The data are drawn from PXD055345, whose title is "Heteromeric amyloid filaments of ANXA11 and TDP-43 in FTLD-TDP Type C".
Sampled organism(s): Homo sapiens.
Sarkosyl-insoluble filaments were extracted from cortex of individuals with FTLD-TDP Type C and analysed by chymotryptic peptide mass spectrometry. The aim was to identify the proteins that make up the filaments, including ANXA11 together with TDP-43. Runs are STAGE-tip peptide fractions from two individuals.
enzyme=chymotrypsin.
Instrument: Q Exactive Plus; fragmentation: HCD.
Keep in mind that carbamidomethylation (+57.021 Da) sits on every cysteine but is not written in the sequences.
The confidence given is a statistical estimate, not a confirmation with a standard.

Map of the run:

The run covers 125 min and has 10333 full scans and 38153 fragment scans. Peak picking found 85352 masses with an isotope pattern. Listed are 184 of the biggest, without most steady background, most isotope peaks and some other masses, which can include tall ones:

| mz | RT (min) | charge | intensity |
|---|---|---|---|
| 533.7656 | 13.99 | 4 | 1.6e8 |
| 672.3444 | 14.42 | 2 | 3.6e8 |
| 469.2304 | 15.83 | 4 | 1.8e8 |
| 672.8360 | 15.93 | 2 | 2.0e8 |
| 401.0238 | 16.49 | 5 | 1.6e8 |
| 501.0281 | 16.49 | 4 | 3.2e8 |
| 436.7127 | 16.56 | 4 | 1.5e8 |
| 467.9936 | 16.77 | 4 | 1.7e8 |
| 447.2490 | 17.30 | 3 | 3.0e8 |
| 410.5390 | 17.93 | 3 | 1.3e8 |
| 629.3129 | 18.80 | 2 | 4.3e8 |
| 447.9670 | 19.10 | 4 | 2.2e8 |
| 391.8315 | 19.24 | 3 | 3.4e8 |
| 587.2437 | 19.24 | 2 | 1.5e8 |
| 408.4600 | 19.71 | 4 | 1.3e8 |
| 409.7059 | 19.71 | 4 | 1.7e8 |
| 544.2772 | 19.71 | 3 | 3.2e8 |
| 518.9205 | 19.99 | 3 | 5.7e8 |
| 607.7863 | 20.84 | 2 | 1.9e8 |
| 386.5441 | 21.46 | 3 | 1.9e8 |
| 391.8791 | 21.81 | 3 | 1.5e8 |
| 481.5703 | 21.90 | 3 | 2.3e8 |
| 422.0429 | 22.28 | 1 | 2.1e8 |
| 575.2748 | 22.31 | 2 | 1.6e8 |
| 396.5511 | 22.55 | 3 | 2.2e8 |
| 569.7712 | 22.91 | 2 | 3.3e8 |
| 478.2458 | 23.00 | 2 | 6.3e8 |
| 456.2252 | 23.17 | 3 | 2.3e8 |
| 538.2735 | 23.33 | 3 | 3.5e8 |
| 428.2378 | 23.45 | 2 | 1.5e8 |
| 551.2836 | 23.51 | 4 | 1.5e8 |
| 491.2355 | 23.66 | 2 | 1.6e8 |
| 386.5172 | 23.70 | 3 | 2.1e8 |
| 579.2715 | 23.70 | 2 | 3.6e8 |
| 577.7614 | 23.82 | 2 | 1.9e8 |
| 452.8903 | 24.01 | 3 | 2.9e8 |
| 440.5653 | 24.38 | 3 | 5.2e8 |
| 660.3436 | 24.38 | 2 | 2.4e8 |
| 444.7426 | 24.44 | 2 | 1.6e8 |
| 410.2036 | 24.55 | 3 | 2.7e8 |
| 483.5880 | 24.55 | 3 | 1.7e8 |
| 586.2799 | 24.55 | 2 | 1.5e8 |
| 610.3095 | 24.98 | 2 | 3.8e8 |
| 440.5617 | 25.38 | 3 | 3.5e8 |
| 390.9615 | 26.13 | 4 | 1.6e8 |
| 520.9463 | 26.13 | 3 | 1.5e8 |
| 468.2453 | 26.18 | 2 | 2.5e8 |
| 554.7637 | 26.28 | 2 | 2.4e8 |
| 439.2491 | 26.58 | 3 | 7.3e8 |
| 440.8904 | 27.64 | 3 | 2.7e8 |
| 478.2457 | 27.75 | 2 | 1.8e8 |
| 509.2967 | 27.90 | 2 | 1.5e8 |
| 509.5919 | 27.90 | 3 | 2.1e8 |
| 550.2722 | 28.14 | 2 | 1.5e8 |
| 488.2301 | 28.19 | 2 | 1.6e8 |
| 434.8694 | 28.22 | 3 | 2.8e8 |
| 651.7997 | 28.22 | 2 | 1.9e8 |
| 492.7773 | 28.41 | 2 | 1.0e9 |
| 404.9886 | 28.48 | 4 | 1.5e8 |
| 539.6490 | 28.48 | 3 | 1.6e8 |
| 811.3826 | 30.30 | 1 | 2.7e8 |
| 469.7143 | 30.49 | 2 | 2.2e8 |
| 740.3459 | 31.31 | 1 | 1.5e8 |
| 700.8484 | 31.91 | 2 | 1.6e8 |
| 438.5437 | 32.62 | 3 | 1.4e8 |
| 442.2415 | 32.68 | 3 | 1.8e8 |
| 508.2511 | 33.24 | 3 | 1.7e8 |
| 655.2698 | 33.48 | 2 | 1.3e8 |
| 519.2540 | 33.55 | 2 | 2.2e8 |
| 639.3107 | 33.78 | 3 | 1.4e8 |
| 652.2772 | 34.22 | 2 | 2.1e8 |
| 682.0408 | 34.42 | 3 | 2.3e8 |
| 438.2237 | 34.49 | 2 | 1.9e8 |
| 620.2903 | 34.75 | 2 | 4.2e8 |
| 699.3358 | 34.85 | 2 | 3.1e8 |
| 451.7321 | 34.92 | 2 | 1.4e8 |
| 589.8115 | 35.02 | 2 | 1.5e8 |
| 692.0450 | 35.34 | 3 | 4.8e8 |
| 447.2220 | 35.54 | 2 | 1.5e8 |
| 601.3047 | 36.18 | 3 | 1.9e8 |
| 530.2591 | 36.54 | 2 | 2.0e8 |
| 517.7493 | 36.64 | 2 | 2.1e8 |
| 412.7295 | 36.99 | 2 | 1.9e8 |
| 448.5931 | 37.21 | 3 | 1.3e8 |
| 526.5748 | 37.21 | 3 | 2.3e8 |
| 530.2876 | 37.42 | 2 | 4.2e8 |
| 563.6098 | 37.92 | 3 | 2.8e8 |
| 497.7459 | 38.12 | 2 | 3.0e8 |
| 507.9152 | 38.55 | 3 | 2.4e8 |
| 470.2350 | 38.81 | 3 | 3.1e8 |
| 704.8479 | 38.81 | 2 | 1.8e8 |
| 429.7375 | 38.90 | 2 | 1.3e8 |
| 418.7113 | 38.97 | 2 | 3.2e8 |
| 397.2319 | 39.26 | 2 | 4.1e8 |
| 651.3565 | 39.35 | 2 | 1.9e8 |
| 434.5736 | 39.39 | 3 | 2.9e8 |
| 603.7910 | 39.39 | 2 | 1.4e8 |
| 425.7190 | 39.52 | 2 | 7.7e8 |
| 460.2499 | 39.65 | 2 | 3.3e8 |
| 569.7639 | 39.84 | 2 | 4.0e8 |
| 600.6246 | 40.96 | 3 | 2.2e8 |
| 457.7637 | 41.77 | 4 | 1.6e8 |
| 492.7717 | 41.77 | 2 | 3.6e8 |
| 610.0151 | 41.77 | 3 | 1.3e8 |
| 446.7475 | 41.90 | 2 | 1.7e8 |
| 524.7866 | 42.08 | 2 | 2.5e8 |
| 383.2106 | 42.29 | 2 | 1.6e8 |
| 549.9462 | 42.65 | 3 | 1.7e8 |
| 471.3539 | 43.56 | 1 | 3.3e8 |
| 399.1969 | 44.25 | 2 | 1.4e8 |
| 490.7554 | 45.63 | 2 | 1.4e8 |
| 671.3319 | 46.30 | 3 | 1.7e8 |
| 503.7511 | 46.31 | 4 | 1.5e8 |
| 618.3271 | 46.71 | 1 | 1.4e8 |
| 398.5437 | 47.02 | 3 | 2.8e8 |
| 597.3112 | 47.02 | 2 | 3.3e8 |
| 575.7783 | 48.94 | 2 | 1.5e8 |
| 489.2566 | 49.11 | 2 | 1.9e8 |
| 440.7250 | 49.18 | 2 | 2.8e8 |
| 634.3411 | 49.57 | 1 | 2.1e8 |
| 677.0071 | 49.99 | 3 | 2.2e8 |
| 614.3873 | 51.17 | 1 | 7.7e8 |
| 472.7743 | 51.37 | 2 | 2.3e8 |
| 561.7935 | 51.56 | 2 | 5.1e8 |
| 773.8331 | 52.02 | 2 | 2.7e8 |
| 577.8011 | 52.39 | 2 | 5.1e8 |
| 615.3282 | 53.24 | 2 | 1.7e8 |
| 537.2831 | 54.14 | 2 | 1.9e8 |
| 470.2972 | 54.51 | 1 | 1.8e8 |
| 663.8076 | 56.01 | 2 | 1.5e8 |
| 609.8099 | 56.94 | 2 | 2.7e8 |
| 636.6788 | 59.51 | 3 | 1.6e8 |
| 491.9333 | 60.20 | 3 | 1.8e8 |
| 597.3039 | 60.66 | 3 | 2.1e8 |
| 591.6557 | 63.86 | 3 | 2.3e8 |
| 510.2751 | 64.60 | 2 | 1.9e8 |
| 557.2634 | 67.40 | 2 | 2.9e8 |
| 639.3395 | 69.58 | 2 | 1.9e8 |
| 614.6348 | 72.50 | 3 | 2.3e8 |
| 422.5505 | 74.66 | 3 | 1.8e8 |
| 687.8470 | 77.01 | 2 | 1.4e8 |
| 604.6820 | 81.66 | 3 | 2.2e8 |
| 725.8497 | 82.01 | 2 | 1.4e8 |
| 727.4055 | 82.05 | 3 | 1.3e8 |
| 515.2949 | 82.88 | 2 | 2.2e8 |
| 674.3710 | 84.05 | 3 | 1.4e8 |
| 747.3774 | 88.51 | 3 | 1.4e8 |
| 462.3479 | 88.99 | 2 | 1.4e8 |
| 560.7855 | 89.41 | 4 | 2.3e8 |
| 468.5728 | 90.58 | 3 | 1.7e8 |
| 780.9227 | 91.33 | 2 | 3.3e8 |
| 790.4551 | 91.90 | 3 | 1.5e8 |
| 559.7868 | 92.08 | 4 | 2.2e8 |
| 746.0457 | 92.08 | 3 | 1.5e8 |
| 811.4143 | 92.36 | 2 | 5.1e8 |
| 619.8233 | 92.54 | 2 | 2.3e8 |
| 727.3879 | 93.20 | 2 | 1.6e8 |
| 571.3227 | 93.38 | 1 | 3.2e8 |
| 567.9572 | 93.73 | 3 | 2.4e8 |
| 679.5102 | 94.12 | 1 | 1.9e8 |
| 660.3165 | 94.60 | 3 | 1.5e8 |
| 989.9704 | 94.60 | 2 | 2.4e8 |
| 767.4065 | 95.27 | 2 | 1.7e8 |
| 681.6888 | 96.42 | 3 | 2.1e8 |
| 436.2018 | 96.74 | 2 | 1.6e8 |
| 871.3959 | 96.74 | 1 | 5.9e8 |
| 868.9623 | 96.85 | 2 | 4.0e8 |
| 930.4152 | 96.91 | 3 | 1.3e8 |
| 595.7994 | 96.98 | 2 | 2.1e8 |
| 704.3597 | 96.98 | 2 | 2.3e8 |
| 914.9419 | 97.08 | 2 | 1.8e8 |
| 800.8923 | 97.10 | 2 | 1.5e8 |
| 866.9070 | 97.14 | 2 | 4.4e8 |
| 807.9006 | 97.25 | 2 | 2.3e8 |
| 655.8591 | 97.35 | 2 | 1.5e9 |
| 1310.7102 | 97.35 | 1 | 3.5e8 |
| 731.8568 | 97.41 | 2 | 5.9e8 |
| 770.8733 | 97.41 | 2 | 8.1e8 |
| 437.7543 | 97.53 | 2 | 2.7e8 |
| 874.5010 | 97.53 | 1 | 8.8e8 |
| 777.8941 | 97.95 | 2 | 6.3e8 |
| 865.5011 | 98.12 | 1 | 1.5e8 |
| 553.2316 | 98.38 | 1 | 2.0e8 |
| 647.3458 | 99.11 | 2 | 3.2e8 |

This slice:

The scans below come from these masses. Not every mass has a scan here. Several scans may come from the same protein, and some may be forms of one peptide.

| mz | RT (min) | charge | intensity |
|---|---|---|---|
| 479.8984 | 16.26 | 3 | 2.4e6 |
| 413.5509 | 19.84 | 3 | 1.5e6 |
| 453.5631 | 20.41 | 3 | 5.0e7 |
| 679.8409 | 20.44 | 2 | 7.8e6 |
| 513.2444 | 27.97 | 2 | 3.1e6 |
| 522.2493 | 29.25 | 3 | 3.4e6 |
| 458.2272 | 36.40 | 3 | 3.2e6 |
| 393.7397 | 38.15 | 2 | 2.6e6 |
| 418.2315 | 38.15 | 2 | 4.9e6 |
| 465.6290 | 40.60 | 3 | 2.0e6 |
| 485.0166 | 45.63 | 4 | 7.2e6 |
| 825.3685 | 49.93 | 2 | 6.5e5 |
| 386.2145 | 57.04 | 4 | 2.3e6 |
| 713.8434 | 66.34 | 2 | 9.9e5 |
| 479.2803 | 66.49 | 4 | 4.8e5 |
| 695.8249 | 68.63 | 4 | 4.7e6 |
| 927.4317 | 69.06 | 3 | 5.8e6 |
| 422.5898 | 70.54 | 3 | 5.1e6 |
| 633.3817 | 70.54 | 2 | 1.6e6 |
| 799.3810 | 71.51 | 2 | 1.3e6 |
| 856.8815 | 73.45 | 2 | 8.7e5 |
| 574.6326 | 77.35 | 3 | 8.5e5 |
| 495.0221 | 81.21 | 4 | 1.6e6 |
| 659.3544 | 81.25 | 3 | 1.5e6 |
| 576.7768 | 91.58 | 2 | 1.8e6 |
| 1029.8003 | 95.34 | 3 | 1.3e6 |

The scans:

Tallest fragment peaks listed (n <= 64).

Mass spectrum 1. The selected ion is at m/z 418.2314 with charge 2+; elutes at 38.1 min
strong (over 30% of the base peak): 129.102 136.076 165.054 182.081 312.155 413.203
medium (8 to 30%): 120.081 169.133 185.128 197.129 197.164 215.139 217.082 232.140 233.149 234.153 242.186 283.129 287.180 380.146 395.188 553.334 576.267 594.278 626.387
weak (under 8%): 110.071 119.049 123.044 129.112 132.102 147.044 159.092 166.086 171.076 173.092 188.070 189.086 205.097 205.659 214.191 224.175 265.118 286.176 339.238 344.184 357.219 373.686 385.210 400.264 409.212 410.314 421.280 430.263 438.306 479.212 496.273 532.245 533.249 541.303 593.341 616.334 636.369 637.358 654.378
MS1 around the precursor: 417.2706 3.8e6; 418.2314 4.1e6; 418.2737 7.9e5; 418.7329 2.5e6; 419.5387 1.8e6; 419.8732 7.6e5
Ions assigned:
y(1) +Y: 182.08
y(2) +T: 283.13
y(5) +PVD: 594.28
b(2) +KI: 242.19
b(3) +P: 339.24
b(4) +V: 438.31
b(5) +D: 553.33
b(6) +T: 654.38
y(2)-H2O: 265.12
y(3)-H2O: 380.15
y(4)-H2O: 479.21
y(5)-H2O: 576.27
b(2)-H2O: 224.18
b(4)-NH3: 421.28
b(6)-H2O: 636.37
b(6)-NH3: 637.36
a(2): 214.19
a(4): 410.31
a(6): 626.39
int(PVD): 312.16
int(PVDT): 413.20
imm. Y: 136.08
Hits:
#1 KIPVDTY	0.99
Source protein: Vacuolar protein sorting-associated protein 35 (VPS35, Q96QK1)

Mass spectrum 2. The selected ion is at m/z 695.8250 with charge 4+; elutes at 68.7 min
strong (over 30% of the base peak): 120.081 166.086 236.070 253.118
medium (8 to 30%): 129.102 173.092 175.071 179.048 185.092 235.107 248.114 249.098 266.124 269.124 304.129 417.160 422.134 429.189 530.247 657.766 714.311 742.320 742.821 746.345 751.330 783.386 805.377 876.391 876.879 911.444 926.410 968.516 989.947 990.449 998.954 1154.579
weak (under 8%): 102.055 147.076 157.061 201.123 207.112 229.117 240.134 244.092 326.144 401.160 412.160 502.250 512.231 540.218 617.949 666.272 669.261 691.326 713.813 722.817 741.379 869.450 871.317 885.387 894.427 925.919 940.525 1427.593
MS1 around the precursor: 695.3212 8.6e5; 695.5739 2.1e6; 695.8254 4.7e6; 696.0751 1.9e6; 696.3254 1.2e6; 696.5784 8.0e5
Ions assigned:
y(1) +F: 166.09
y(2) +S: 253.12
y(7): 783.39
y(8) +Q: 911.44
b(2) +QH: 266.12
b(3) +Y: 429.19
b(11)²⁺: 666.27
b(12)²⁺ +L: 722.82
b(13)²⁺ +G: 751.33
b(16)²⁺ +PGN: 885.39
b(18)²⁺ +VQ: 998.95
y(2)-H2O: 235.11
b(2)-H2O: 248.11
b(2)-NH3: 249.10
b(3)-NH3: 412.16
b(4)-NH3: 540.22
b(5)-NH3: 669.26
b(7)-NH3: 871.32
b(11)-NH3²⁺: 657.77
b(12)-NH3: 1427.59
b(12)-H2O²⁺: 713.81
b(12)-NH3²⁺: 714.31
b(13)-H2O²⁺: 742.32
b(13)-NH3²⁺: 742.82
b(16)-H2O²⁺: 876.39
b(16)-NH3²⁺: 876.88
b(17)-H2O²⁺: 925.92
b(17)-NH3²⁺: 926.41
b(18)-H2O²⁺: 989.95
int(SS-CO): 147.08
int(SS-H2O): 157.06
int(SS): 175.07
int(EV-CO): 201.12
int(EV): 229.12
int(PGN): 269.12
int(GPGN): 326.14
imm. E: 102.06
imm. F: 120.08
b(18)-H2O²⁺+i: 990.45
Hits:
#1 QHYQESDKGEELGPGNVQKEVSSSF isolated at M+1	0.90
Source protein: Mitochondrial carrier homolog 2 (MTCH2, Q9Y6C9)

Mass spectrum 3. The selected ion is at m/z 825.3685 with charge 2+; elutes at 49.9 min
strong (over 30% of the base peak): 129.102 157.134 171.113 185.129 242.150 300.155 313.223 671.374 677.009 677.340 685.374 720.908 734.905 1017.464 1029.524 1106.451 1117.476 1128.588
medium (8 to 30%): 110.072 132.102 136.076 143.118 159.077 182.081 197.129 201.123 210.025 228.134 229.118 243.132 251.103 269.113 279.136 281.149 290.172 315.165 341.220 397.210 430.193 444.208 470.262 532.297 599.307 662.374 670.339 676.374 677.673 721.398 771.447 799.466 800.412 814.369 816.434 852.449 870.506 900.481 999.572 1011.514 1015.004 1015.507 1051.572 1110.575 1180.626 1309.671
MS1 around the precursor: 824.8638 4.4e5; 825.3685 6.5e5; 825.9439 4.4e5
Ions assigned:
y(1) +Y: 182.08
y(2) +S: 269.11
y(3) +K: 397.21
y(9): 1106.45
b(2) +AL: 185.13
b(3) +D: 300.16
b(5) +SG: 444.21
y(2)-H2O: 251.10
a(2): 157.13
imm. Y: 136.08
Hits:
#1 ALDSGVSTM[Oxidation]NEMKSY isolated at M+1	0.70
#2 ALDSGVSTMNEM[Oxidation]KSY isolated at M+1	0.25
The site of the modification is ambiguous.
Source protein: Mitochondrial carrier homolog 2 (MTCH2, Q9Y6C9)

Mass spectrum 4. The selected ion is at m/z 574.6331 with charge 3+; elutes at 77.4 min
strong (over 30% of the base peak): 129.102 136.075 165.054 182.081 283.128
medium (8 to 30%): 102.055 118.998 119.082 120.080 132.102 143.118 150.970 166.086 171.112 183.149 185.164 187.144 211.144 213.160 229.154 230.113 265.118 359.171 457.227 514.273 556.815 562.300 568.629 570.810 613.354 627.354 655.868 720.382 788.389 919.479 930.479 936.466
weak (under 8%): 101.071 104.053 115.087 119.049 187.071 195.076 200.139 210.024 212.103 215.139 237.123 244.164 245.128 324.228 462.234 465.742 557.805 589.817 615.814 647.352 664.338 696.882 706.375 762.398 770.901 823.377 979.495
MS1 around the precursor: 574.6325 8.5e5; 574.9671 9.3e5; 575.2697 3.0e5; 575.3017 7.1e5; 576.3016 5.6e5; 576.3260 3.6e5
Ions assigned:
y(1) +Y: 182.08
y(2) +T: 283.13
b(8): 930.48
b(8)²⁺: 465.74
b(9)²⁺ +P: 514.27
b(10)²⁺ +L: 570.81
b(11)²⁺ +L: 627.35
b(12)²⁺ +G: 655.87
b(13)²⁺ +E: 720.38
b(14)²⁺ +T: 770.90
y(2)-H2O: 265.12
b(8)-NH3²⁺: 457.23
b(10)-NH3²⁺: 562.30
b(12)-NH3²⁺: 647.35
b(14)-NH3²⁺: 762.40
a(1): 102.06
precursor-H2O³⁺: 568.63
int(LG-CO): 143.12
int(LG): 171.11
int(PL-CO): 183.15
int(GE): 187.07
int(PL): 211.14
int(NP): 212.10
int(PF): 245.13
int(PLL): 324.23
int(PFN): 359.17
imm. F: 120.08
imm. Y: 136.08
Hits:
#1 ERTGKPFNPLLGETY	0.99
Source protein: Oxysterol-binding protein-related protein 1 (OSBPL1A, Q9BXW6) (or a close relative)

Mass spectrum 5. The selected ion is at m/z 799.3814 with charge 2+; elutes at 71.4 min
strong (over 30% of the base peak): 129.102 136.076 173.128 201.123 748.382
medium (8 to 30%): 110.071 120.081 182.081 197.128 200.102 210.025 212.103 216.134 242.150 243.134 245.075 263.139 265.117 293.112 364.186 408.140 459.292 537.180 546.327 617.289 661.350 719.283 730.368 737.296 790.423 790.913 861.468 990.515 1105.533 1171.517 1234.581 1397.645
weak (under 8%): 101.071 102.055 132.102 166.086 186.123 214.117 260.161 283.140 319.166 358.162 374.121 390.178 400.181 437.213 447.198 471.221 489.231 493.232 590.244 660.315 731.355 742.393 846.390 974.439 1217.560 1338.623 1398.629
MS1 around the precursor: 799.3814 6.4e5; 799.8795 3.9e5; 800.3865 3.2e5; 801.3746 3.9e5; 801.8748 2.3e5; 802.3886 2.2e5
Ions assigned:
y(1) +L: 132.10
y(2) +Q: 260.16
y(4) +KA: 459.29
y(5) +S: 546.33
y(6) +D: 661.35
y(7) +S: 748.38
y(8) +I: 861.47
y(9) +E: 990.52
y(10) +D: 1105.53
y(11) +E: 1234.58
y(12) +Y: 1397.65
b(2) +SL: 201.12
b(3) +Y: 364.19
b(4) +E: 493.23
b(6) +DE: 737.30
b(12): 1338.62
y(2)-H2O: 242.15
y(2)-NH3: 243.13
y(7)-H2O: 730.37
y(7)-NH3: 731.36
y(11)-NH3: 1217.56
b(5)-H2O: 590.24
b(6)-H2O: 719.28
a(2): 173.13
int(AQ): 200.10
int(SK): 216.13
int(ED): 245.08
int(YE-CO): 265.12
int(YE): 293.11
int(DEI): 358.16
int(EDE): 374.12
int(YED): 408.14
int(YEDE): 537.18
imm. Q: 101.07
imm. E: 102.06
imm. Y: 136.08
Hits:
#1 SLYEDEISDSKAQL	0.99
Source protein: Vacuolar protein sorting-associated protein 35 (VPS35, Q96QK1)

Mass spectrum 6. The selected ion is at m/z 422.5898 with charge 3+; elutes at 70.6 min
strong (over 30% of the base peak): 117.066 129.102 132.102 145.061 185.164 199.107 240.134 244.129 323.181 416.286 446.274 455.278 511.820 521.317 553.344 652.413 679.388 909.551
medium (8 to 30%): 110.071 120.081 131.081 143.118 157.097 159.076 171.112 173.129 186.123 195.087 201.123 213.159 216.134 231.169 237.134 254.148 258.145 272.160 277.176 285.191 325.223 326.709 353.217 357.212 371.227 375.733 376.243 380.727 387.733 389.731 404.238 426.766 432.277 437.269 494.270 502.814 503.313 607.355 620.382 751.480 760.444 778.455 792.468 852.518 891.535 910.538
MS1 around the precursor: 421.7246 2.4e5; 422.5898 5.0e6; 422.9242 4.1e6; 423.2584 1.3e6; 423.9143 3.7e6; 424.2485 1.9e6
Ions assigned:
y(1) +L: 132.10
y(2) +V: 231.17
y(4) +GK: 416.29
y(5) +H: 553.34
y(5)²⁺: 277.18
y(6) +V: 652.41
y(6)²⁺: 326.71
y(7) +V: 751.48
y(7)²⁺: 376.24
y(8)²⁺ +T: 426.77
y(9) +G: 909.55
y(9)²⁺: 455.28
y(10)²⁺ +L: 511.82
b(2) +SG: 145.06
b(3) +V: 244.13
b(4) +L: 357.21
y(2)-H2O: 213.16
y(9)-H2O: 891.54
y(9)-H2O²⁺: 446.27
y(10)-H2O²⁺: 502.81
a(2): 117.07
a(3): 216.13
int(GV-CO): 129.10
int(GT-CO): 131.08
int(LG-CO): 143.12
int(GV): 157.10
int(GT): 159.08
int(LG): 171.11
int(TV-CO): 173.13
int(GK): 186.12
int(HG): 195.09
int(TV): 201.12
int(VH): 237.13
int(GTV-H2O): 240.13
int(LGT-H2O): 254.15
int(GTV): 258.15
int(LGT): 272.16
int(GKV): 285.19
int(HGK): 323.18
int(VLGT): 371.23
imm. H: 110.07
y(10)-H2O²⁺+i: 503.31
Hits:
#1 SGVLGTVVHGKVL	0.99
Source protein: Mitochondrial carrier homolog 2 (MTCH2, Q9Y6C9)

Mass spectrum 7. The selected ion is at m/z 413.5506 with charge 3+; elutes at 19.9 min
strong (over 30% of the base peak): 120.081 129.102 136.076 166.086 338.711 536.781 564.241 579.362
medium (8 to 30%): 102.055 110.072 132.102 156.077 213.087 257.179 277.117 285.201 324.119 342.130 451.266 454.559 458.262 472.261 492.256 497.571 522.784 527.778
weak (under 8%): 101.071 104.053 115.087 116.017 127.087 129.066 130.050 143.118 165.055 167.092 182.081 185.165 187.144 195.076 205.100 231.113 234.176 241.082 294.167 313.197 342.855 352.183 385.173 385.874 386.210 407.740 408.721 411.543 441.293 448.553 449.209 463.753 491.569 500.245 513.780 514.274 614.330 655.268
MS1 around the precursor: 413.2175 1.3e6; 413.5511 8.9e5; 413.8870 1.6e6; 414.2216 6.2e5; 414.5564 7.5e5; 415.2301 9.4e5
Ions assigned:
y(1) +F: 166.09
b(3) +RGV: 313.20
b(4) +K: 441.29
b(5)²⁺ +K: 285.20
b(8)²⁺ +MGG: 407.74
b(9)²⁺ +E: 472.26
b(10)²⁺ +E: 536.78
y(2)-H2O: 277.12
b(10)-H2O²⁺: 527.78
imm. E: 102.06
imm. M: 104.05
imm. F: 120.08
y(1)+i: 167.09
Hits:
#1 RGVKKMGGEEF isolated at M+1	0.99
Source protein: Atlastin-1 (ATL1, Q8WXF7)

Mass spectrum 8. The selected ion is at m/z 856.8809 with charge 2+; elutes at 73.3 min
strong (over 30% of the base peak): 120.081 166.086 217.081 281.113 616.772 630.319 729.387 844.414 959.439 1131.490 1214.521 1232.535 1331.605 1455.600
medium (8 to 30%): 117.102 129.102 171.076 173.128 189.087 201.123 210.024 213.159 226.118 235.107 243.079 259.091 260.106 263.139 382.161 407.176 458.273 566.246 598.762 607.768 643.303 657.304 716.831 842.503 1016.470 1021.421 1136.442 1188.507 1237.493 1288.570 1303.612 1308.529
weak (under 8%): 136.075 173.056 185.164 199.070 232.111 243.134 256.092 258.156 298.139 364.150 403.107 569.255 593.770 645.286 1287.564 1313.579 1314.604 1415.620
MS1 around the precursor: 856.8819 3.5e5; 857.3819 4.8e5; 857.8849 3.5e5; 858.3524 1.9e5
Ions assigned:
y(1) +F: 166.09
y(2) +D: 281.11
y(3) +T: 382.16
y(14): 1455.60
b(2) +TR: 258.16
b(4) +SL: 458.27
b(6) +GD: 630.32
b(7) +V: 729.39
b(8) +D: 844.41
b(9) +D: 959.44
b(10) +G: 1016.47
b(11) +D: 1131.49
b(11)²⁺: 566.25
b(12) +T: 1232.54
b(12)²⁺: 616.77
b(13) +V: 1331.61
b(14)²⁺ +T: 716.83
y(3)-H2O: 364.15
y(12)-H2O: 1237.49
b(12)-H2O: 1214.52
b(12)-H2O²⁺: 607.77
b(13)-H2O²⁺: 657.30
b(14)-NH3: 1415.62
a(13): 1303.61
int(GD): 173.06
int(SL-CO): 173.13
int(DT-CO): 189.09
int(DT-H2O): 199.07
int(SL): 201.12
int(DT): 217.08
int(DDGD): 403.11
imm. F: 120.08
Hits:
#1 TRSLGDVDDGDTVTDF	0.99
Source protein: Ribosome-releasing factor 2, mitochondrial (GFM2, Q969S9)
Probable co-eluting peptide: VCFATDEDDRTAEW (2+, m/z 857.85): b(2) 260.11, b(3) 407.18, y(8) 1021.42, y(9) 1136.44, y(11) 1308.53

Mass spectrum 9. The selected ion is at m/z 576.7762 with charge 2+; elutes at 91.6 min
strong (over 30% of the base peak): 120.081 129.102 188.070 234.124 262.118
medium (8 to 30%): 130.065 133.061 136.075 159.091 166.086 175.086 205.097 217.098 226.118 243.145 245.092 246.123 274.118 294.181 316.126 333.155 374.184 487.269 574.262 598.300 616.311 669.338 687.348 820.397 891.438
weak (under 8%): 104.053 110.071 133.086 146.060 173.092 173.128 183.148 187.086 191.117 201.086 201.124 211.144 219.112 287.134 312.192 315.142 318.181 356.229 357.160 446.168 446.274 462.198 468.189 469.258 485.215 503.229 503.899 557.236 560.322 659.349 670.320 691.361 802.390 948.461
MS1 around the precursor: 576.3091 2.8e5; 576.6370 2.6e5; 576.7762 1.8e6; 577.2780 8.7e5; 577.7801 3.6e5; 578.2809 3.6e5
Ions assigned:
y(1) +W: 205.10
y(2) +L: 318.18
y(3) +K: 446.27
y(4) +N: 560.32
y(5) +M: 691.36
y(6) +E: 820.40
y(7) +A: 891.44
b(2) +NF: 262.12
b(3) +A: 333.16
b(4) +E: 462.20
b(8): 948.46
y(1)-H2O: 187.09
y(6)-H2O: 802.39
b(2)-NH3: 245.09
b(3)-H2O: 315.14
b(3)-NH3: 316.13
a(2): 234.12
int(AE-CO): 173.09
int(FA-CO): 191.12
int(AE): 201.09
int(FA): 219.11
int(NK): 243.15
int(NKL): 356.23
int(MNK): 374.18
int(AEMN): 446.17
int(MNKL): 487.27
int(EMNK): 503.23
imm. M: 104.05
imm. F: 120.08
imm. W: 159.09
Hits:
#1 NFAEMNKLW	0.99
Source protein: Vacuolar protein sorting-associated protein 35 (VPS35, Q96QK1)

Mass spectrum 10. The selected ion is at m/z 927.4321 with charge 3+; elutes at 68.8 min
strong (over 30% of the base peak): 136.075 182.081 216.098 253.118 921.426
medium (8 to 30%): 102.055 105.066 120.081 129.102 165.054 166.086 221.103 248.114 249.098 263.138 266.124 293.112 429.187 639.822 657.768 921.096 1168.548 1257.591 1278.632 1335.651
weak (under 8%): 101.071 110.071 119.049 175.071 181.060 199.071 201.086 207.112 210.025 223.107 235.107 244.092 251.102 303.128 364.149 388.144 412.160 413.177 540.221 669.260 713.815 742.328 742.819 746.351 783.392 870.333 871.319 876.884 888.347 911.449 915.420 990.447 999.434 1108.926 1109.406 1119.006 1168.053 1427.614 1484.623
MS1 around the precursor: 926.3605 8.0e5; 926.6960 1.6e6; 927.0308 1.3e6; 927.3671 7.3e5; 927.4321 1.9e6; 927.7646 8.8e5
Ions assigned:
y(1) +F: 166.09
y(2) +S: 253.12
y(7): 783.39
y(8) +Q: 911.45
y(12): 1278.63
y(12)²⁺: 639.82
y(13) +G: 1335.65
y(23)²⁺: 1257.59
b(2) +QH: 266.12
b(3) +Y: 429.19
b(7): 888.35
y(2)-H2O: 235.11
b(2)-H2O: 248.11
b(2)-NH3: 249.10
b(3)-NH3: 412.16
b(4)-NH3: 540.22
b(5)-NH3: 669.26
b(7)-H2O: 870.33
b(7)-NH3: 871.32
b(11)-NH3²⁺: 657.77
b(12)-NH3: 1427.61
b(12)-H2O²⁺: 713.82
b(13)-NH3: 1484.62
b(13)-H2O²⁺: 742.33
b(13)-NH3²⁺: 742.82
b(18)-NH3²⁺: 990.45
b(20)-NH3²⁺: 1119.01
b(21)-H2O²⁺: 1168.05
b(21)-NH3²⁺: 1168.55
a(1): 101.07
precursor-H2O³⁺: 921.10
precursor-NH3³⁺: 921.43
int(SS): 175.07
imm. E: 102.06
imm. H: 110.07
imm. F: 120.08
imm. Y: 136.08
Hits:
#1 QHYQESDKGEELGPGNVQKEVSSSF isolated at M+1	0.90
Source protein: Mitochondrial carrier homolog 2 (MTCH2, Q9Y6C9)

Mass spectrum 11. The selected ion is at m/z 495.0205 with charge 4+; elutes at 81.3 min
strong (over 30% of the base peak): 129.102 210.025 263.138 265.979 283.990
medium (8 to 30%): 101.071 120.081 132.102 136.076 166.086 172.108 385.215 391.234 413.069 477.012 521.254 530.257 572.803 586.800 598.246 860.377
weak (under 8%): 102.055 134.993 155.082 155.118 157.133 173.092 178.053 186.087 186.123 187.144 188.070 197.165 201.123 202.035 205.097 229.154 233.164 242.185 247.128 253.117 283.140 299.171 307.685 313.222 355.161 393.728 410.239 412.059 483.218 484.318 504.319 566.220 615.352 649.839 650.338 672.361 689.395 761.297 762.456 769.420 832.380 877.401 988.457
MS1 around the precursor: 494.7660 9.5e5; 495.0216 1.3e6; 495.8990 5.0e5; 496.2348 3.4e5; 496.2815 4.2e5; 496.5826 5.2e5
Ions assigned:
y(1) +F: 166.09
y(2) +P: 263.14
y(3) +K: 391.23
y(4) +L: 504.32
y(6) +GQ: 689.40
y(7)²⁺ +P: 393.73
y(5)-NH3: 615.35
y(7)-NH3: 769.42
y(7)-NH3²⁺: 385.22
b(5)-H2O: 483.22
b(6)-H2O: 598.25
b(8)-H2O: 860.38
b(10)-H2O²⁺: 530.26
b(11)-H2O²⁺: 586.80
a(1): 102.06
a(2): 173.09
int(PGQ): 283.14
int(GQL): 299.17
int(KAL): 313.22
imm. Q: 101.07
imm. F: 120.08
imm. Y: 136.08
Hits:
#1 EAGKDDYVKALPGQLKPF isolated at M+1	0.90
Source protein: Glutathione S-transferase P (GSTP1, P09211)

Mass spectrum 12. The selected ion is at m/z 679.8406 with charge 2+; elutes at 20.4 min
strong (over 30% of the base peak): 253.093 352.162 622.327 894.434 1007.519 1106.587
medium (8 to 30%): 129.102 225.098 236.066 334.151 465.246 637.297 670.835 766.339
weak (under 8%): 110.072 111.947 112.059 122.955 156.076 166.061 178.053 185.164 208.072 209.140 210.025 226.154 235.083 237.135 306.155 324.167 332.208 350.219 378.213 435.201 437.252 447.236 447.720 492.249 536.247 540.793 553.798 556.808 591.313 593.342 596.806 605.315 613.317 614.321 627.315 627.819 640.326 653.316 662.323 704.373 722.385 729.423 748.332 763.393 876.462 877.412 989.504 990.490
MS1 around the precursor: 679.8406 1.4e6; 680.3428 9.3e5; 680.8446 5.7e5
Ions assigned:
y(3) +REM: 435.20
y(4) +T: 536.25
y(5) +T: 637.30
y(6) +E: 766.34
y(7) +K: 894.43
y(7)²⁺: 447.72
y(8) +I: 1007.52
y(9) +V: 1106.59
y(9)²⁺: 553.80
y(10)²⁺ +H: 622.33
b(2) +DH: 253.09
b(3) +V: 352.16
b(4) +I: 465.25
b(5) +K: 593.34
b(6) +E: 722.39
b(9)²⁺ +TTR: 540.79
b(10)²⁺ +E: 605.32
y(6)-H2O: 748.33
y(7)-NH3: 877.41
y(8)-H2O: 989.50
y(8)-NH3: 990.49
y(10)-H2O²⁺: 613.32
b(2)-H2O: 235.08
b(3)-H2O: 334.15
b(4)-H2O: 447.24
b(6)-H2O: 704.37
b(10)-NH3²⁺: 596.81
a(2): 225.10
a(3): 324.17
a(4): 437.25
precursor-H2O²⁺: 670.84
int(HV-CO): 209.14
int(HV): 237.14
int(HVI): 350.22
imm. H: 110.07
Hits:
#1 DHVIKETTREM	0.99
Source protein: Mitochondrial carrier homolog 2 (MTCH2, Q9Y6C9)

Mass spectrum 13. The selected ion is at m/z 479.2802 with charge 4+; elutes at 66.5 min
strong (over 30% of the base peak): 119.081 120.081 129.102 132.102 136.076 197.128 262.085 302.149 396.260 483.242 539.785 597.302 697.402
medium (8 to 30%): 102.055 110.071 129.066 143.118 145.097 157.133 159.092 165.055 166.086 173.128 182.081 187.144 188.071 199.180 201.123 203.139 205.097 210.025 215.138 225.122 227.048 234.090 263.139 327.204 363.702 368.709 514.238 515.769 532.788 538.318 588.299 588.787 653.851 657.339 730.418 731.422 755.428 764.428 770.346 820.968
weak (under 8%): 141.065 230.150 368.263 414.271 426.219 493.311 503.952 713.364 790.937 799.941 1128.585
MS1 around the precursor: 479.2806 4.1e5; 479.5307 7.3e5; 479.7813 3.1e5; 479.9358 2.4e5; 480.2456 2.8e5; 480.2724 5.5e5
Ions assigned:
y(1) +L: 132.10
y(2) +A: 203.14
b(2) +IT: 215.14
b(4) +KA: 414.27
b(15)²⁺: 764.43
b(16)²⁺ +L: 820.97
b(2)-H2O: 197.13
b(4)-H2O: 396.26
b(15)-H2O²⁺: 755.43
a(2): 187.14
imm. E: 102.06
Hits:
#1 ITKAVAASKERN[Deamidated]GLSLAAL	0.75
#2 anything else	0.25
Source protein: Histone H1.5 (H1-5, P16401), if the peptide is right

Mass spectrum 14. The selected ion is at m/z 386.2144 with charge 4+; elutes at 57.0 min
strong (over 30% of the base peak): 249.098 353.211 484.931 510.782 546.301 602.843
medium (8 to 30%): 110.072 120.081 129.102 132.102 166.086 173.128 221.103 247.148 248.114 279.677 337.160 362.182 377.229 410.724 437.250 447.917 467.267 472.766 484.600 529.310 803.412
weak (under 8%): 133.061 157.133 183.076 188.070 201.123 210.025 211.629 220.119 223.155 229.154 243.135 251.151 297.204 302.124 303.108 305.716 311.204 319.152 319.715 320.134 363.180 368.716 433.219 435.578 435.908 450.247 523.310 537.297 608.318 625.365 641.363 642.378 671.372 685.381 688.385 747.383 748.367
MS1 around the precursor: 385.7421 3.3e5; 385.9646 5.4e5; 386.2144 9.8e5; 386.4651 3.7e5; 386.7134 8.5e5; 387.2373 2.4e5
Ions assigned:
y(1) +F: 166.09
y(6)²⁺: 353.21
y(7)²⁺ +D: 410.72
y(8)²⁺ +I: 467.27
y(9)²⁺ +S: 510.78
y(10)²⁺ +A: 546.30
y(11)²⁺ +I: 602.84
y(12)²⁺ +H: 671.37
y(12)³⁺: 447.92
b(3) +AQH: 337.16
b(4) +I: 450.25
b(6) +AS: 608.32
b(13)²⁺: 688.39
y(7)-NH3: 803.41
y(10)-H2O²⁺: 537.30
b(2)-NH3: 183.08
b(3)-H2O: 319.15
b(3)-NH3: 320.13
b(4)-NH3: 433.22
int(SI-CO): 173.13
int(SI): 201.12
int(HI-CO): 223.16
int(HI): 251.15
imm. H: 110.07
imm. F: 120.08
Hits:
#1 AQHIASIDGRRGLF isolated at M+1	0.99
Source protein: Mitochondrial carrier homolog 2 (MTCH2, Q9Y6C9)

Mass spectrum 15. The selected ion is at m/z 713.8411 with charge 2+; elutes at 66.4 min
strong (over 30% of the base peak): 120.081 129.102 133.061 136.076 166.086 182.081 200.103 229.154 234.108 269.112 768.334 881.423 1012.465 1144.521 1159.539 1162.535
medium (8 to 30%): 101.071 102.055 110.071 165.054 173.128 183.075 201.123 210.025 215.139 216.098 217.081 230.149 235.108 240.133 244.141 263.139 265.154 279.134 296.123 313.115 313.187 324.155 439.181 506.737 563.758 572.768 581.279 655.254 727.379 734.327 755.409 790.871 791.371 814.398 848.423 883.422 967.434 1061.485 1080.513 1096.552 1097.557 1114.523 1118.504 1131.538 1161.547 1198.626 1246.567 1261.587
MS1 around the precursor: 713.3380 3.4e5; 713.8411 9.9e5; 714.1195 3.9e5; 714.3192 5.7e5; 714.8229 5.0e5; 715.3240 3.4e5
Ions assigned:
y(1) +F: 166.09
y(2) +V: 265.15
y(10): 1096.55
b(10): 1061.49
b(11) +T: 1162.54
b(12) +V: 1261.59
b(3)-H2O: 313.12
b(11)-H2O: 1144.52
b(11)-H2O²⁺: 572.77
imm. Q: 101.07
imm. F: 120.08
y(10)+i: 1097.56
Hits:
#1 DSQSTLRDSATVF	0.90
Source protein: Atlastin-1 (ATL1, Q8WXF7)

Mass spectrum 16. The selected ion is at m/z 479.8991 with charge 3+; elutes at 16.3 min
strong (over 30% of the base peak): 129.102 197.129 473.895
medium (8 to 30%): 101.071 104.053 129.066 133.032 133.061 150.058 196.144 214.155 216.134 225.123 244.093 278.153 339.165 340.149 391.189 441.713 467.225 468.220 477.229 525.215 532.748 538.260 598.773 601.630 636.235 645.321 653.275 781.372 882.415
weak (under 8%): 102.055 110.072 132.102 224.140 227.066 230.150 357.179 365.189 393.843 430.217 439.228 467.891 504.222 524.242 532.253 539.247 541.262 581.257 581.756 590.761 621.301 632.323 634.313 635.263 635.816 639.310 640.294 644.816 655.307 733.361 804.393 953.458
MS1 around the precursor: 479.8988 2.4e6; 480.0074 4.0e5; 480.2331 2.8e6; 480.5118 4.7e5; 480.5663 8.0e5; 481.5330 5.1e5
Ions assigned:
y(1) +M: 150.06
y(2) +K: 278.15
y(3) +S: 365.19
y(4) +C: 525.22
y(5) +Q: 653.28
y(6) +K: 781.37
y(6)²⁺: 391.19
y(7) +T: 882.42
y(7)²⁺: 441.71
y(8) +A: 953.46
y(8)²⁺: 477.23
y(9)²⁺ +Q: 541.26
y(10)²⁺ +D: 598.77
y(11)²⁺ +I: 655.31
b(3) +QID: 357.18
b(11)²⁺: 644.82
y(5)-H2O: 635.26
y(8)-H2O²⁺: 468.22
y(9)-H2O²⁺: 532.25
y(9)-NH3²⁺: 532.75
b(2)-H2O: 224.14
b(2)-NH3: 225.12
b(3)-H2O: 339.17
b(3)-NH3: 340.15
b(4)-H2O: 467.23
b(5)-H2O: 538.26
b(5)-NH3: 539.25
b(6)-H2O: 639.31
b(6)-NH3: 640.29
b(11)-H2O²⁺: 635.82
a(1): 101.07
a(2): 214.16
precursor-H2O³⁺: 473.90
int(SK): 216.13
int(TK): 230.15
int(DQ): 244.09
int(KQCS): 504.22
imm. M: 104.05
b(11)²⁺+i: 645.32
Hits:
#1 QIDQATKQCSKM	0.99
Source protein: Mammalian ependymin-related protein 1 (EPDR1, Q9UM22)

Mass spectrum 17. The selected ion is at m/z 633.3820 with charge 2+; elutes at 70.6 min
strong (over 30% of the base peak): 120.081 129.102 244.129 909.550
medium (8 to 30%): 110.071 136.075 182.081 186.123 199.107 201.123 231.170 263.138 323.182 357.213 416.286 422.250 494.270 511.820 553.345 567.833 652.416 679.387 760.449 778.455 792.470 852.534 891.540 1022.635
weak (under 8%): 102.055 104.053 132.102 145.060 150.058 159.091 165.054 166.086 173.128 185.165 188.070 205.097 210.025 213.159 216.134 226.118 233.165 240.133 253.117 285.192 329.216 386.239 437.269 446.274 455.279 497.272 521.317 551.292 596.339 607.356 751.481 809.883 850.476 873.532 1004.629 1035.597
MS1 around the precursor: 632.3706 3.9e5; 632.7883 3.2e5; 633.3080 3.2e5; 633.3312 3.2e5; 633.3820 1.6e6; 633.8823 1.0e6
The same neutral mass as scan 6, in a different charge state and at about the same time. Recurring here: scan 6's y(2), y(4), y(5), y(6), y(7), y(9), y(9)²⁺ and y(10)²⁺.
Ions assigned:
y(1) +L: 132.10
y(2) +V: 231.17
y(4) +GK: 416.29
y(5) +H: 553.35
y(6) +V: 652.42
y(7) +V: 751.48
y(8) +T: 852.53
y(9) +G: 909.55
y(9)²⁺: 455.28
y(10) +L: 1022.64
y(10)²⁺: 511.82
b(2) +SG: 145.06
b(3) +V: 244.13
b(4) +L: 357.21
b(9): 850.48
b(11) +GK: 1035.60
b(12)²⁺ +V: 567.83
y(2)-H2O: 213.16
y(9)-H2O: 891.54
y(9)-H2O²⁺: 446.27
y(10)-H2O: 1004.63
b(3)-H2O: 226.12
b(6)-H2O: 497.27
b(7)-H2O: 596.34
a(3): 216.13
a(4): 329.22
int(TV-CO): 173.13
int(GK): 186.12
int(TV): 201.12
int(GKV): 285.19
int(HGK): 323.18
int(VHGK): 422.25
imm. H: 110.07
Hits:
#1 SGVLGTVVHGKVL	0.99
Source protein: Mitochondrial carrier homolog 2 (MTCH2, Q9Y6C9)

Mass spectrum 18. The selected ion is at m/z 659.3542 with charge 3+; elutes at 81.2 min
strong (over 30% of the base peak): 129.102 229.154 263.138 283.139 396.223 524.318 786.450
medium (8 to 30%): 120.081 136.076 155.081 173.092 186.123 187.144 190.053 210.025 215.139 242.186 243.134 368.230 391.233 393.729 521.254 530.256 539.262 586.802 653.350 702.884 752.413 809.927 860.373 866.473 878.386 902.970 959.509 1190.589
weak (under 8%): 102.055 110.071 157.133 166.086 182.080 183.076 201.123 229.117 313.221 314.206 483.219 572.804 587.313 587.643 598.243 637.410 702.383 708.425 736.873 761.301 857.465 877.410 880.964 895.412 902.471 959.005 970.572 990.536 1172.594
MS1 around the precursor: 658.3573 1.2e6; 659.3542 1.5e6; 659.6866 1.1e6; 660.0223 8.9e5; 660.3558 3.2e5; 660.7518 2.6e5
Ions assigned:
y(1) +F: 166.09
y(2) +P: 263.14
y(3) +K: 391.23
y(7): 786.45
y(7)²⁺: 393.73
y(9) +AL: 970.57
b(8): 878.39
b(10)²⁺ +KA: 539.26
b(14)²⁺: 736.87
b(16)²⁺ +LK: 857.47
b(2)-H2O: 183.08
b(5)-H2O: 483.22
b(6)-H2O: 598.24
b(7)-H2O: 761.30
b(8)-H2O: 860.37
b(10)-H2O²⁺: 530.26
b(11)-H2O: 1172.59
b(11)-H2O²⁺: 586.80
a(1): 102.06
a(2): 173.09
precursor-H2O³⁺: 653.35
int(PGQ): 283.14
int(KAL): 313.22
int(LPGQ): 396.22
int(PGQLK): 524.32
imm. F: 120.08
imm. Y: 136.08
Hits:
#1 EAGKDDYVKALPGQLKPF	0.90
Source protein: Glutathione S-transferase P (GSTP1, P09211)

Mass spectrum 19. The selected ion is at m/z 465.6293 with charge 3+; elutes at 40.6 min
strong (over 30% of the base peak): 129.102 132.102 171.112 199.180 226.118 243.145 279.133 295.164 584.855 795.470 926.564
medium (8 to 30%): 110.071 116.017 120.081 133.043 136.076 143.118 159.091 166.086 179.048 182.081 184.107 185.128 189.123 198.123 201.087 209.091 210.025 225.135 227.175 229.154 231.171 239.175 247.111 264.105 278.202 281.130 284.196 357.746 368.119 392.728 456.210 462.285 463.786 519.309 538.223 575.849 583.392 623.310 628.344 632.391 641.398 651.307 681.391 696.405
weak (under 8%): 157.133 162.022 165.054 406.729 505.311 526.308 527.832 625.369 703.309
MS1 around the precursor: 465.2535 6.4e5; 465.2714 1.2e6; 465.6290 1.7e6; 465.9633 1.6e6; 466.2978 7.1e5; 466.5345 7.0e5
Ions assigned:
y(1) +L: 132.10
y(2) +V: 231.17
y(7)²⁺: 357.75
y(9) +PD: 926.56
y(9)²⁺: 463.79
y(10)²⁺ +K: 527.83
y(11)²⁺ +N: 584.86
y(12)²⁺ +I: 641.40
b(2) +LI: 227.18
b(6): 681.39
b(12)²⁺: 632.39
y(3)-H2O: 284.20
y(11)-H2O²⁺: 575.85
a(2): 199.18
int(PDGKKV): 625.37
Hits:
#1 LINKPDGKKVAVL	0.99
Source protein: Atlastin-1 (ATL1, Q8WXF7)

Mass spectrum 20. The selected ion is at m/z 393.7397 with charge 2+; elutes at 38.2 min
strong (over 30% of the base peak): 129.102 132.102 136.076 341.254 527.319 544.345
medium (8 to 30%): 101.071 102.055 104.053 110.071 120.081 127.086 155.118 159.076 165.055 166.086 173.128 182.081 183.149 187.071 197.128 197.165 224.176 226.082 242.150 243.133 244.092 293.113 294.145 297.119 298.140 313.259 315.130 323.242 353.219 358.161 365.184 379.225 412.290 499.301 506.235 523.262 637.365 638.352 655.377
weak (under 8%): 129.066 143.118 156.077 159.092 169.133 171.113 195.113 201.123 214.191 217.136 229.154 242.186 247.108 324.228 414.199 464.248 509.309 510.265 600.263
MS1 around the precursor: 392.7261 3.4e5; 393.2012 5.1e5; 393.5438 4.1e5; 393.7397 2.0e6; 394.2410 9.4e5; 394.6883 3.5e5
Ions assigned:
y(1) +L: 132.10
b(2) +KI: 242.19
b(3) +V: 341.25
b(4) +A: 412.29
b(5) +D: 527.32
b(6) +Q: 655.38
y(2)-H2O: 242.15
y(2)-NH3: 243.13
y(3)-NH3: 358.16
b(2)-H2O: 224.18
b(3)-H2O: 323.24
b(3)-NH3: 324.23
b(5)-H2O: 509.31
b(6)-H2O: 637.37
b(6)-NH3: 638.35
a(2): 214.19
a(3): 313.26
int(ADQ): 315.13
int(VADQ): 414.20
imm. Q: 101.07
Hits:
#1 KIVADQL	0.90
Source protein: IST1 homolog (IST1, P53990)

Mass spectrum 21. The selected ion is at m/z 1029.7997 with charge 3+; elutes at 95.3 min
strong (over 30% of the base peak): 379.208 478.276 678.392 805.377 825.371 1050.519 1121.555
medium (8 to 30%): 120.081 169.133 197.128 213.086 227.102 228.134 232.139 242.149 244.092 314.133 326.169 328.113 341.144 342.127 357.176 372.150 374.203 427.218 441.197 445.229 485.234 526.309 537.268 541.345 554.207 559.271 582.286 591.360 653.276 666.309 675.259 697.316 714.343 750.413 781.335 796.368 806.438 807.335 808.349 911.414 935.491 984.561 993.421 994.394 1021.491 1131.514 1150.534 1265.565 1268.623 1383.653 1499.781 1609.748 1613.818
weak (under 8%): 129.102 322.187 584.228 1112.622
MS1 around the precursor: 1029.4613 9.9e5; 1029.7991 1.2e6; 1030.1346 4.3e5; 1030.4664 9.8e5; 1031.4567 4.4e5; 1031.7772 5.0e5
Ions assigned:
y(2) +RF: 322.19
y(3) +G: 379.21
y(4) +V: 478.28
y(5) +L: 591.36
y(6) +S: 678.39
y(8) +EQ: 935.49
y(9) +D: 1050.52
y(10) +A: 1121.56
y(11) +F: 1268.62
y(12) +D: 1383.65
y(14) +PE: 1609.75
y(14)²⁺: 805.38
y(16)²⁺ +PD: 911.41
y(20)²⁺: 1131.51
b(2) +IQ: 242.15
b(3) +D: 357.18
b(4) +Q: 485.23
b(5) +P: 582.29
b(6) +D: 697.32
b(7) +Q: 825.37
b(9) +PV: 1021.49
b(10) +E: 1150.53
b(11) +D: 1265.57
y(14)-H2O²⁺: 796.37
b(7)-NH3: 808.35
int(PV-CO): 169.13
int(PV): 197.13
int(PD): 213.09
int(PE): 227.10
int(QD): 244.09
int(PVE): 326.17
int(DPD): 328.11
int(DQP): 341.14
int(EDP): 342.13
int(QDQ): 372.15
int(PVED): 441.20
int(PDQPV): 537.27
int(PDPED): 554.21
int(PVEDPD): 653.28
int(PDQPVE): 666.31
int(PEDFAD): 675.26
imm. F: 120.08
Hits:
#1 IQDQPDQPVEDPDPEDFADEQSLVGRF isolated at M+1	0.99
Source protein: Vacuolar protein sorting-associated protein 35 (VPS35, Q96QK1)

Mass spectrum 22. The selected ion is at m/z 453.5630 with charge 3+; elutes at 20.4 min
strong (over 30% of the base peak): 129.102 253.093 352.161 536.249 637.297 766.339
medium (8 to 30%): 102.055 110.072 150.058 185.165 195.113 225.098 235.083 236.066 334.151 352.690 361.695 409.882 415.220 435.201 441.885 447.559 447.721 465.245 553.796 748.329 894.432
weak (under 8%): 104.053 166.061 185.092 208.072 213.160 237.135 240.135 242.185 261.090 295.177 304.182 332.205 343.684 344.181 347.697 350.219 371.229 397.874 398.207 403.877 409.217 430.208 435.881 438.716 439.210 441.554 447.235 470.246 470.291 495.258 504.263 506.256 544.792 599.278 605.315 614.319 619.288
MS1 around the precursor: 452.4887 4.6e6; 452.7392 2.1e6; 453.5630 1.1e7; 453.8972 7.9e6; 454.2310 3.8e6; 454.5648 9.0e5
The same neutral mass as scan 12, at another charge and at about the same time. Shared peaks include scan 12's b(10)²⁺, y(3), y(4), y(5), y(6), y(7), y(7)²⁺ and y(9)²⁺.
Ions assigned:
y(1) +M: 150.06
y(3) +RE: 435.20
y(4) +T: 536.25
y(5) +T: 637.30
y(6) +E: 766.34
y(7) +K: 894.43
y(7)²⁺: 447.72
y(8)²⁺ +I: 504.26
y(9)²⁺ +V: 553.80
y(10)³⁺ +H: 415.22
b(2) +DH: 253.09
b(3) +V: 352.16
b(4) +I: 465.25
b(6)²⁺ +KE: 361.70
b(10)²⁺: 605.32
y(2)-H2O: 261.09
y(5)-H2O: 619.29
y(6)-H2O: 748.33
y(7)-H2O²⁺: 438.72
y(7)-NH3²⁺: 439.21
y(8)-H2O²⁺: 495.26
y(9)-H2O²⁺: 544.79
b(2)-H2O: 235.08
b(3)-H2O: 334.15
b(4)-H2O: 447.24
b(6)-H2O²⁺: 352.69
a(2): 225.10
precursor-H2O³⁺: 447.56
int(VI-CO): 185.17
int(VI): 213.16
int(HV): 237.14
int(IK): 242.19
int(HVI): 350.22
int(IKE): 371.23
imm. E: 102.06
imm. M: 104.05
imm. H: 110.07
Hits:
#1 DHVIKETTREM	0.99
Source protein: Mitochondrial carrier homolog 2 (MTCH2, Q9Y6C9)

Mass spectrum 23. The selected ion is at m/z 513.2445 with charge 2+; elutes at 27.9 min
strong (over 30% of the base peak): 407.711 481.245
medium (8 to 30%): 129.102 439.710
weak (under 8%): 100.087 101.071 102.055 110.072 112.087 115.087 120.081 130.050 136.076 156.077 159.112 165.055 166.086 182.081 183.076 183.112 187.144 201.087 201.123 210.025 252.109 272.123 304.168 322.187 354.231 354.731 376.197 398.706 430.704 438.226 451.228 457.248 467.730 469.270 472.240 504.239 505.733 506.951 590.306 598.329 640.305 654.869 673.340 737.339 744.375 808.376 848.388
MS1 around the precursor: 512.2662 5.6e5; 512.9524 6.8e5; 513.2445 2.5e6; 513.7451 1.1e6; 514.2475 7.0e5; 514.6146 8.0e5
Ions assigned:
y(1) +F: 166.09
y(2) +R: 322.19
y(3) +E: 451.23
y(4)²⁺ +R: 304.17
b(1) +[Acetyl]-S: 130.05
b(2) +A: 201.09
b(3) +A: 272.12
b(7)²⁺: 430.70
y(4)-NH3: 590.31
y(5)-NH3: 737.34
y(6)-NH3: 808.38
b(2)-H2O: 183.08
b(6)-CH4SO: 640.31
a(1): 102.06
precursor-CH4SO²⁺: 481.25
precursor-H2O²⁺: 504.24
imm. R-NH3: 112.09
imm. F: 120.08
Hits:
#1 [Acetyl]-SAAM[Oxidation]RERF	0.95
Source protein: Receptor expression-enhancing protein 5 (REEP5, Q00765)

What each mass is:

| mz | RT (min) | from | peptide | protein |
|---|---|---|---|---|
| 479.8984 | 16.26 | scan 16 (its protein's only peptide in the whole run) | QIDQATKQCSKM | EPDR1 (rests on one peptide) |
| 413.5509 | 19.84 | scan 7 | RGVKKMGGEEF isolated at M+1 | ATL1 |
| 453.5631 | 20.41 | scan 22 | DHVIKETTREM | MTCH2 |
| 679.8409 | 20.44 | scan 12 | DHVIKETTREM | MTCH2 |
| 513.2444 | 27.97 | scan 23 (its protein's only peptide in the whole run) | [Acetyl]-SAAM[Oxidation]RERF | REEP5 (rests on one peptide) |
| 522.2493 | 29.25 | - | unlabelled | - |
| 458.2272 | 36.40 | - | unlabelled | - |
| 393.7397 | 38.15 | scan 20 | KIVADQL | IST1 |
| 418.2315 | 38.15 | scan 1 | KIPVDTY | VPS35 |
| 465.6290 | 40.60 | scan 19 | LINKPDGKKVAVL | ATL1 |
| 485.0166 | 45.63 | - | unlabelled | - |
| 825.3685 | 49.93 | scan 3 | ALDSGVSTM[Oxidation]NEMKSY isolated at M+1 (site uncertain) | MTCH2 |
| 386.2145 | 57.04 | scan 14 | AQHIASIDGRRGLF isolated at M+1 | MTCH2 |
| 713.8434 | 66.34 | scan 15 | DSQSTLRDSATVF | ATL1 |
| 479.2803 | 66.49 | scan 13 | ITKAVAASKERN[Deamidated]GLSLAAL (uncertain) | H1-5, if the peptide is right |
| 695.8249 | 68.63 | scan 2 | QHYQESDKGEELGPGNVQKEVSSSF isolated at M+1 | MTCH2 |
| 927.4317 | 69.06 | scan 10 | QHYQESDKGEELGPGNVQKEVSSSF isolated at M+1 | MTCH2 |
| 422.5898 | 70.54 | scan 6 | SGVLGTVVHGKVL | MTCH2 |
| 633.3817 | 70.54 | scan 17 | SGVLGTVVHGKVL | MTCH2 |
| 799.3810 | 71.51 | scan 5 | SLYEDEISDSKAQL | VPS35 |
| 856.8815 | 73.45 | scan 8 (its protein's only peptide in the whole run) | TRSLGDVDDGDTVTDF | GFM2 (rests on one peptide) |
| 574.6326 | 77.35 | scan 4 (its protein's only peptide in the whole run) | ERTGKPFNPLLGETY | OSBPL1A (or a close relative) (rests on one peptide) |
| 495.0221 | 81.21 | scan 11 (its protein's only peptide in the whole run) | EAGKDDYVKALPGQLKPF isolated at M+1 | GSTP1 (rests on one peptide) |
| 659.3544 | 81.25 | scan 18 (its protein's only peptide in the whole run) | EAGKDDYVKALPGQLKPF | GSTP1 (rests on one peptide) |
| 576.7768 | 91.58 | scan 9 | NFAEMNKLW | VPS35 |
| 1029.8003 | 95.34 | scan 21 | IQDQPDQPVEDPDPEDFADEQSLVGRF isolated at M+1 | VPS35 |

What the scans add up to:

- Scans 1, 5, 9 and 21: 4 peptides of Vacuolar protein sorting-associated protein 35 (VPS35, Q96QK1). These scans cover residues 186-194, 403-409, 468-494 and 612-625 of its 796 residues.
- Scans 2, 3, 6, 10, 12, 14, 17 and 22: 5 peptides of Mitochondrial carrier homolog 2 (MTCH2, Q9Y6C9). These scans cover residues 58-71, 80-128 and 207-221 of its 303 residues.
- Scans 7, 15 and 19: 3 peptides of Atlastin-1 (ATL1, Q8WXF7). These scans cover residues 131-143, 152-164 and 403-413 of its 558 residues.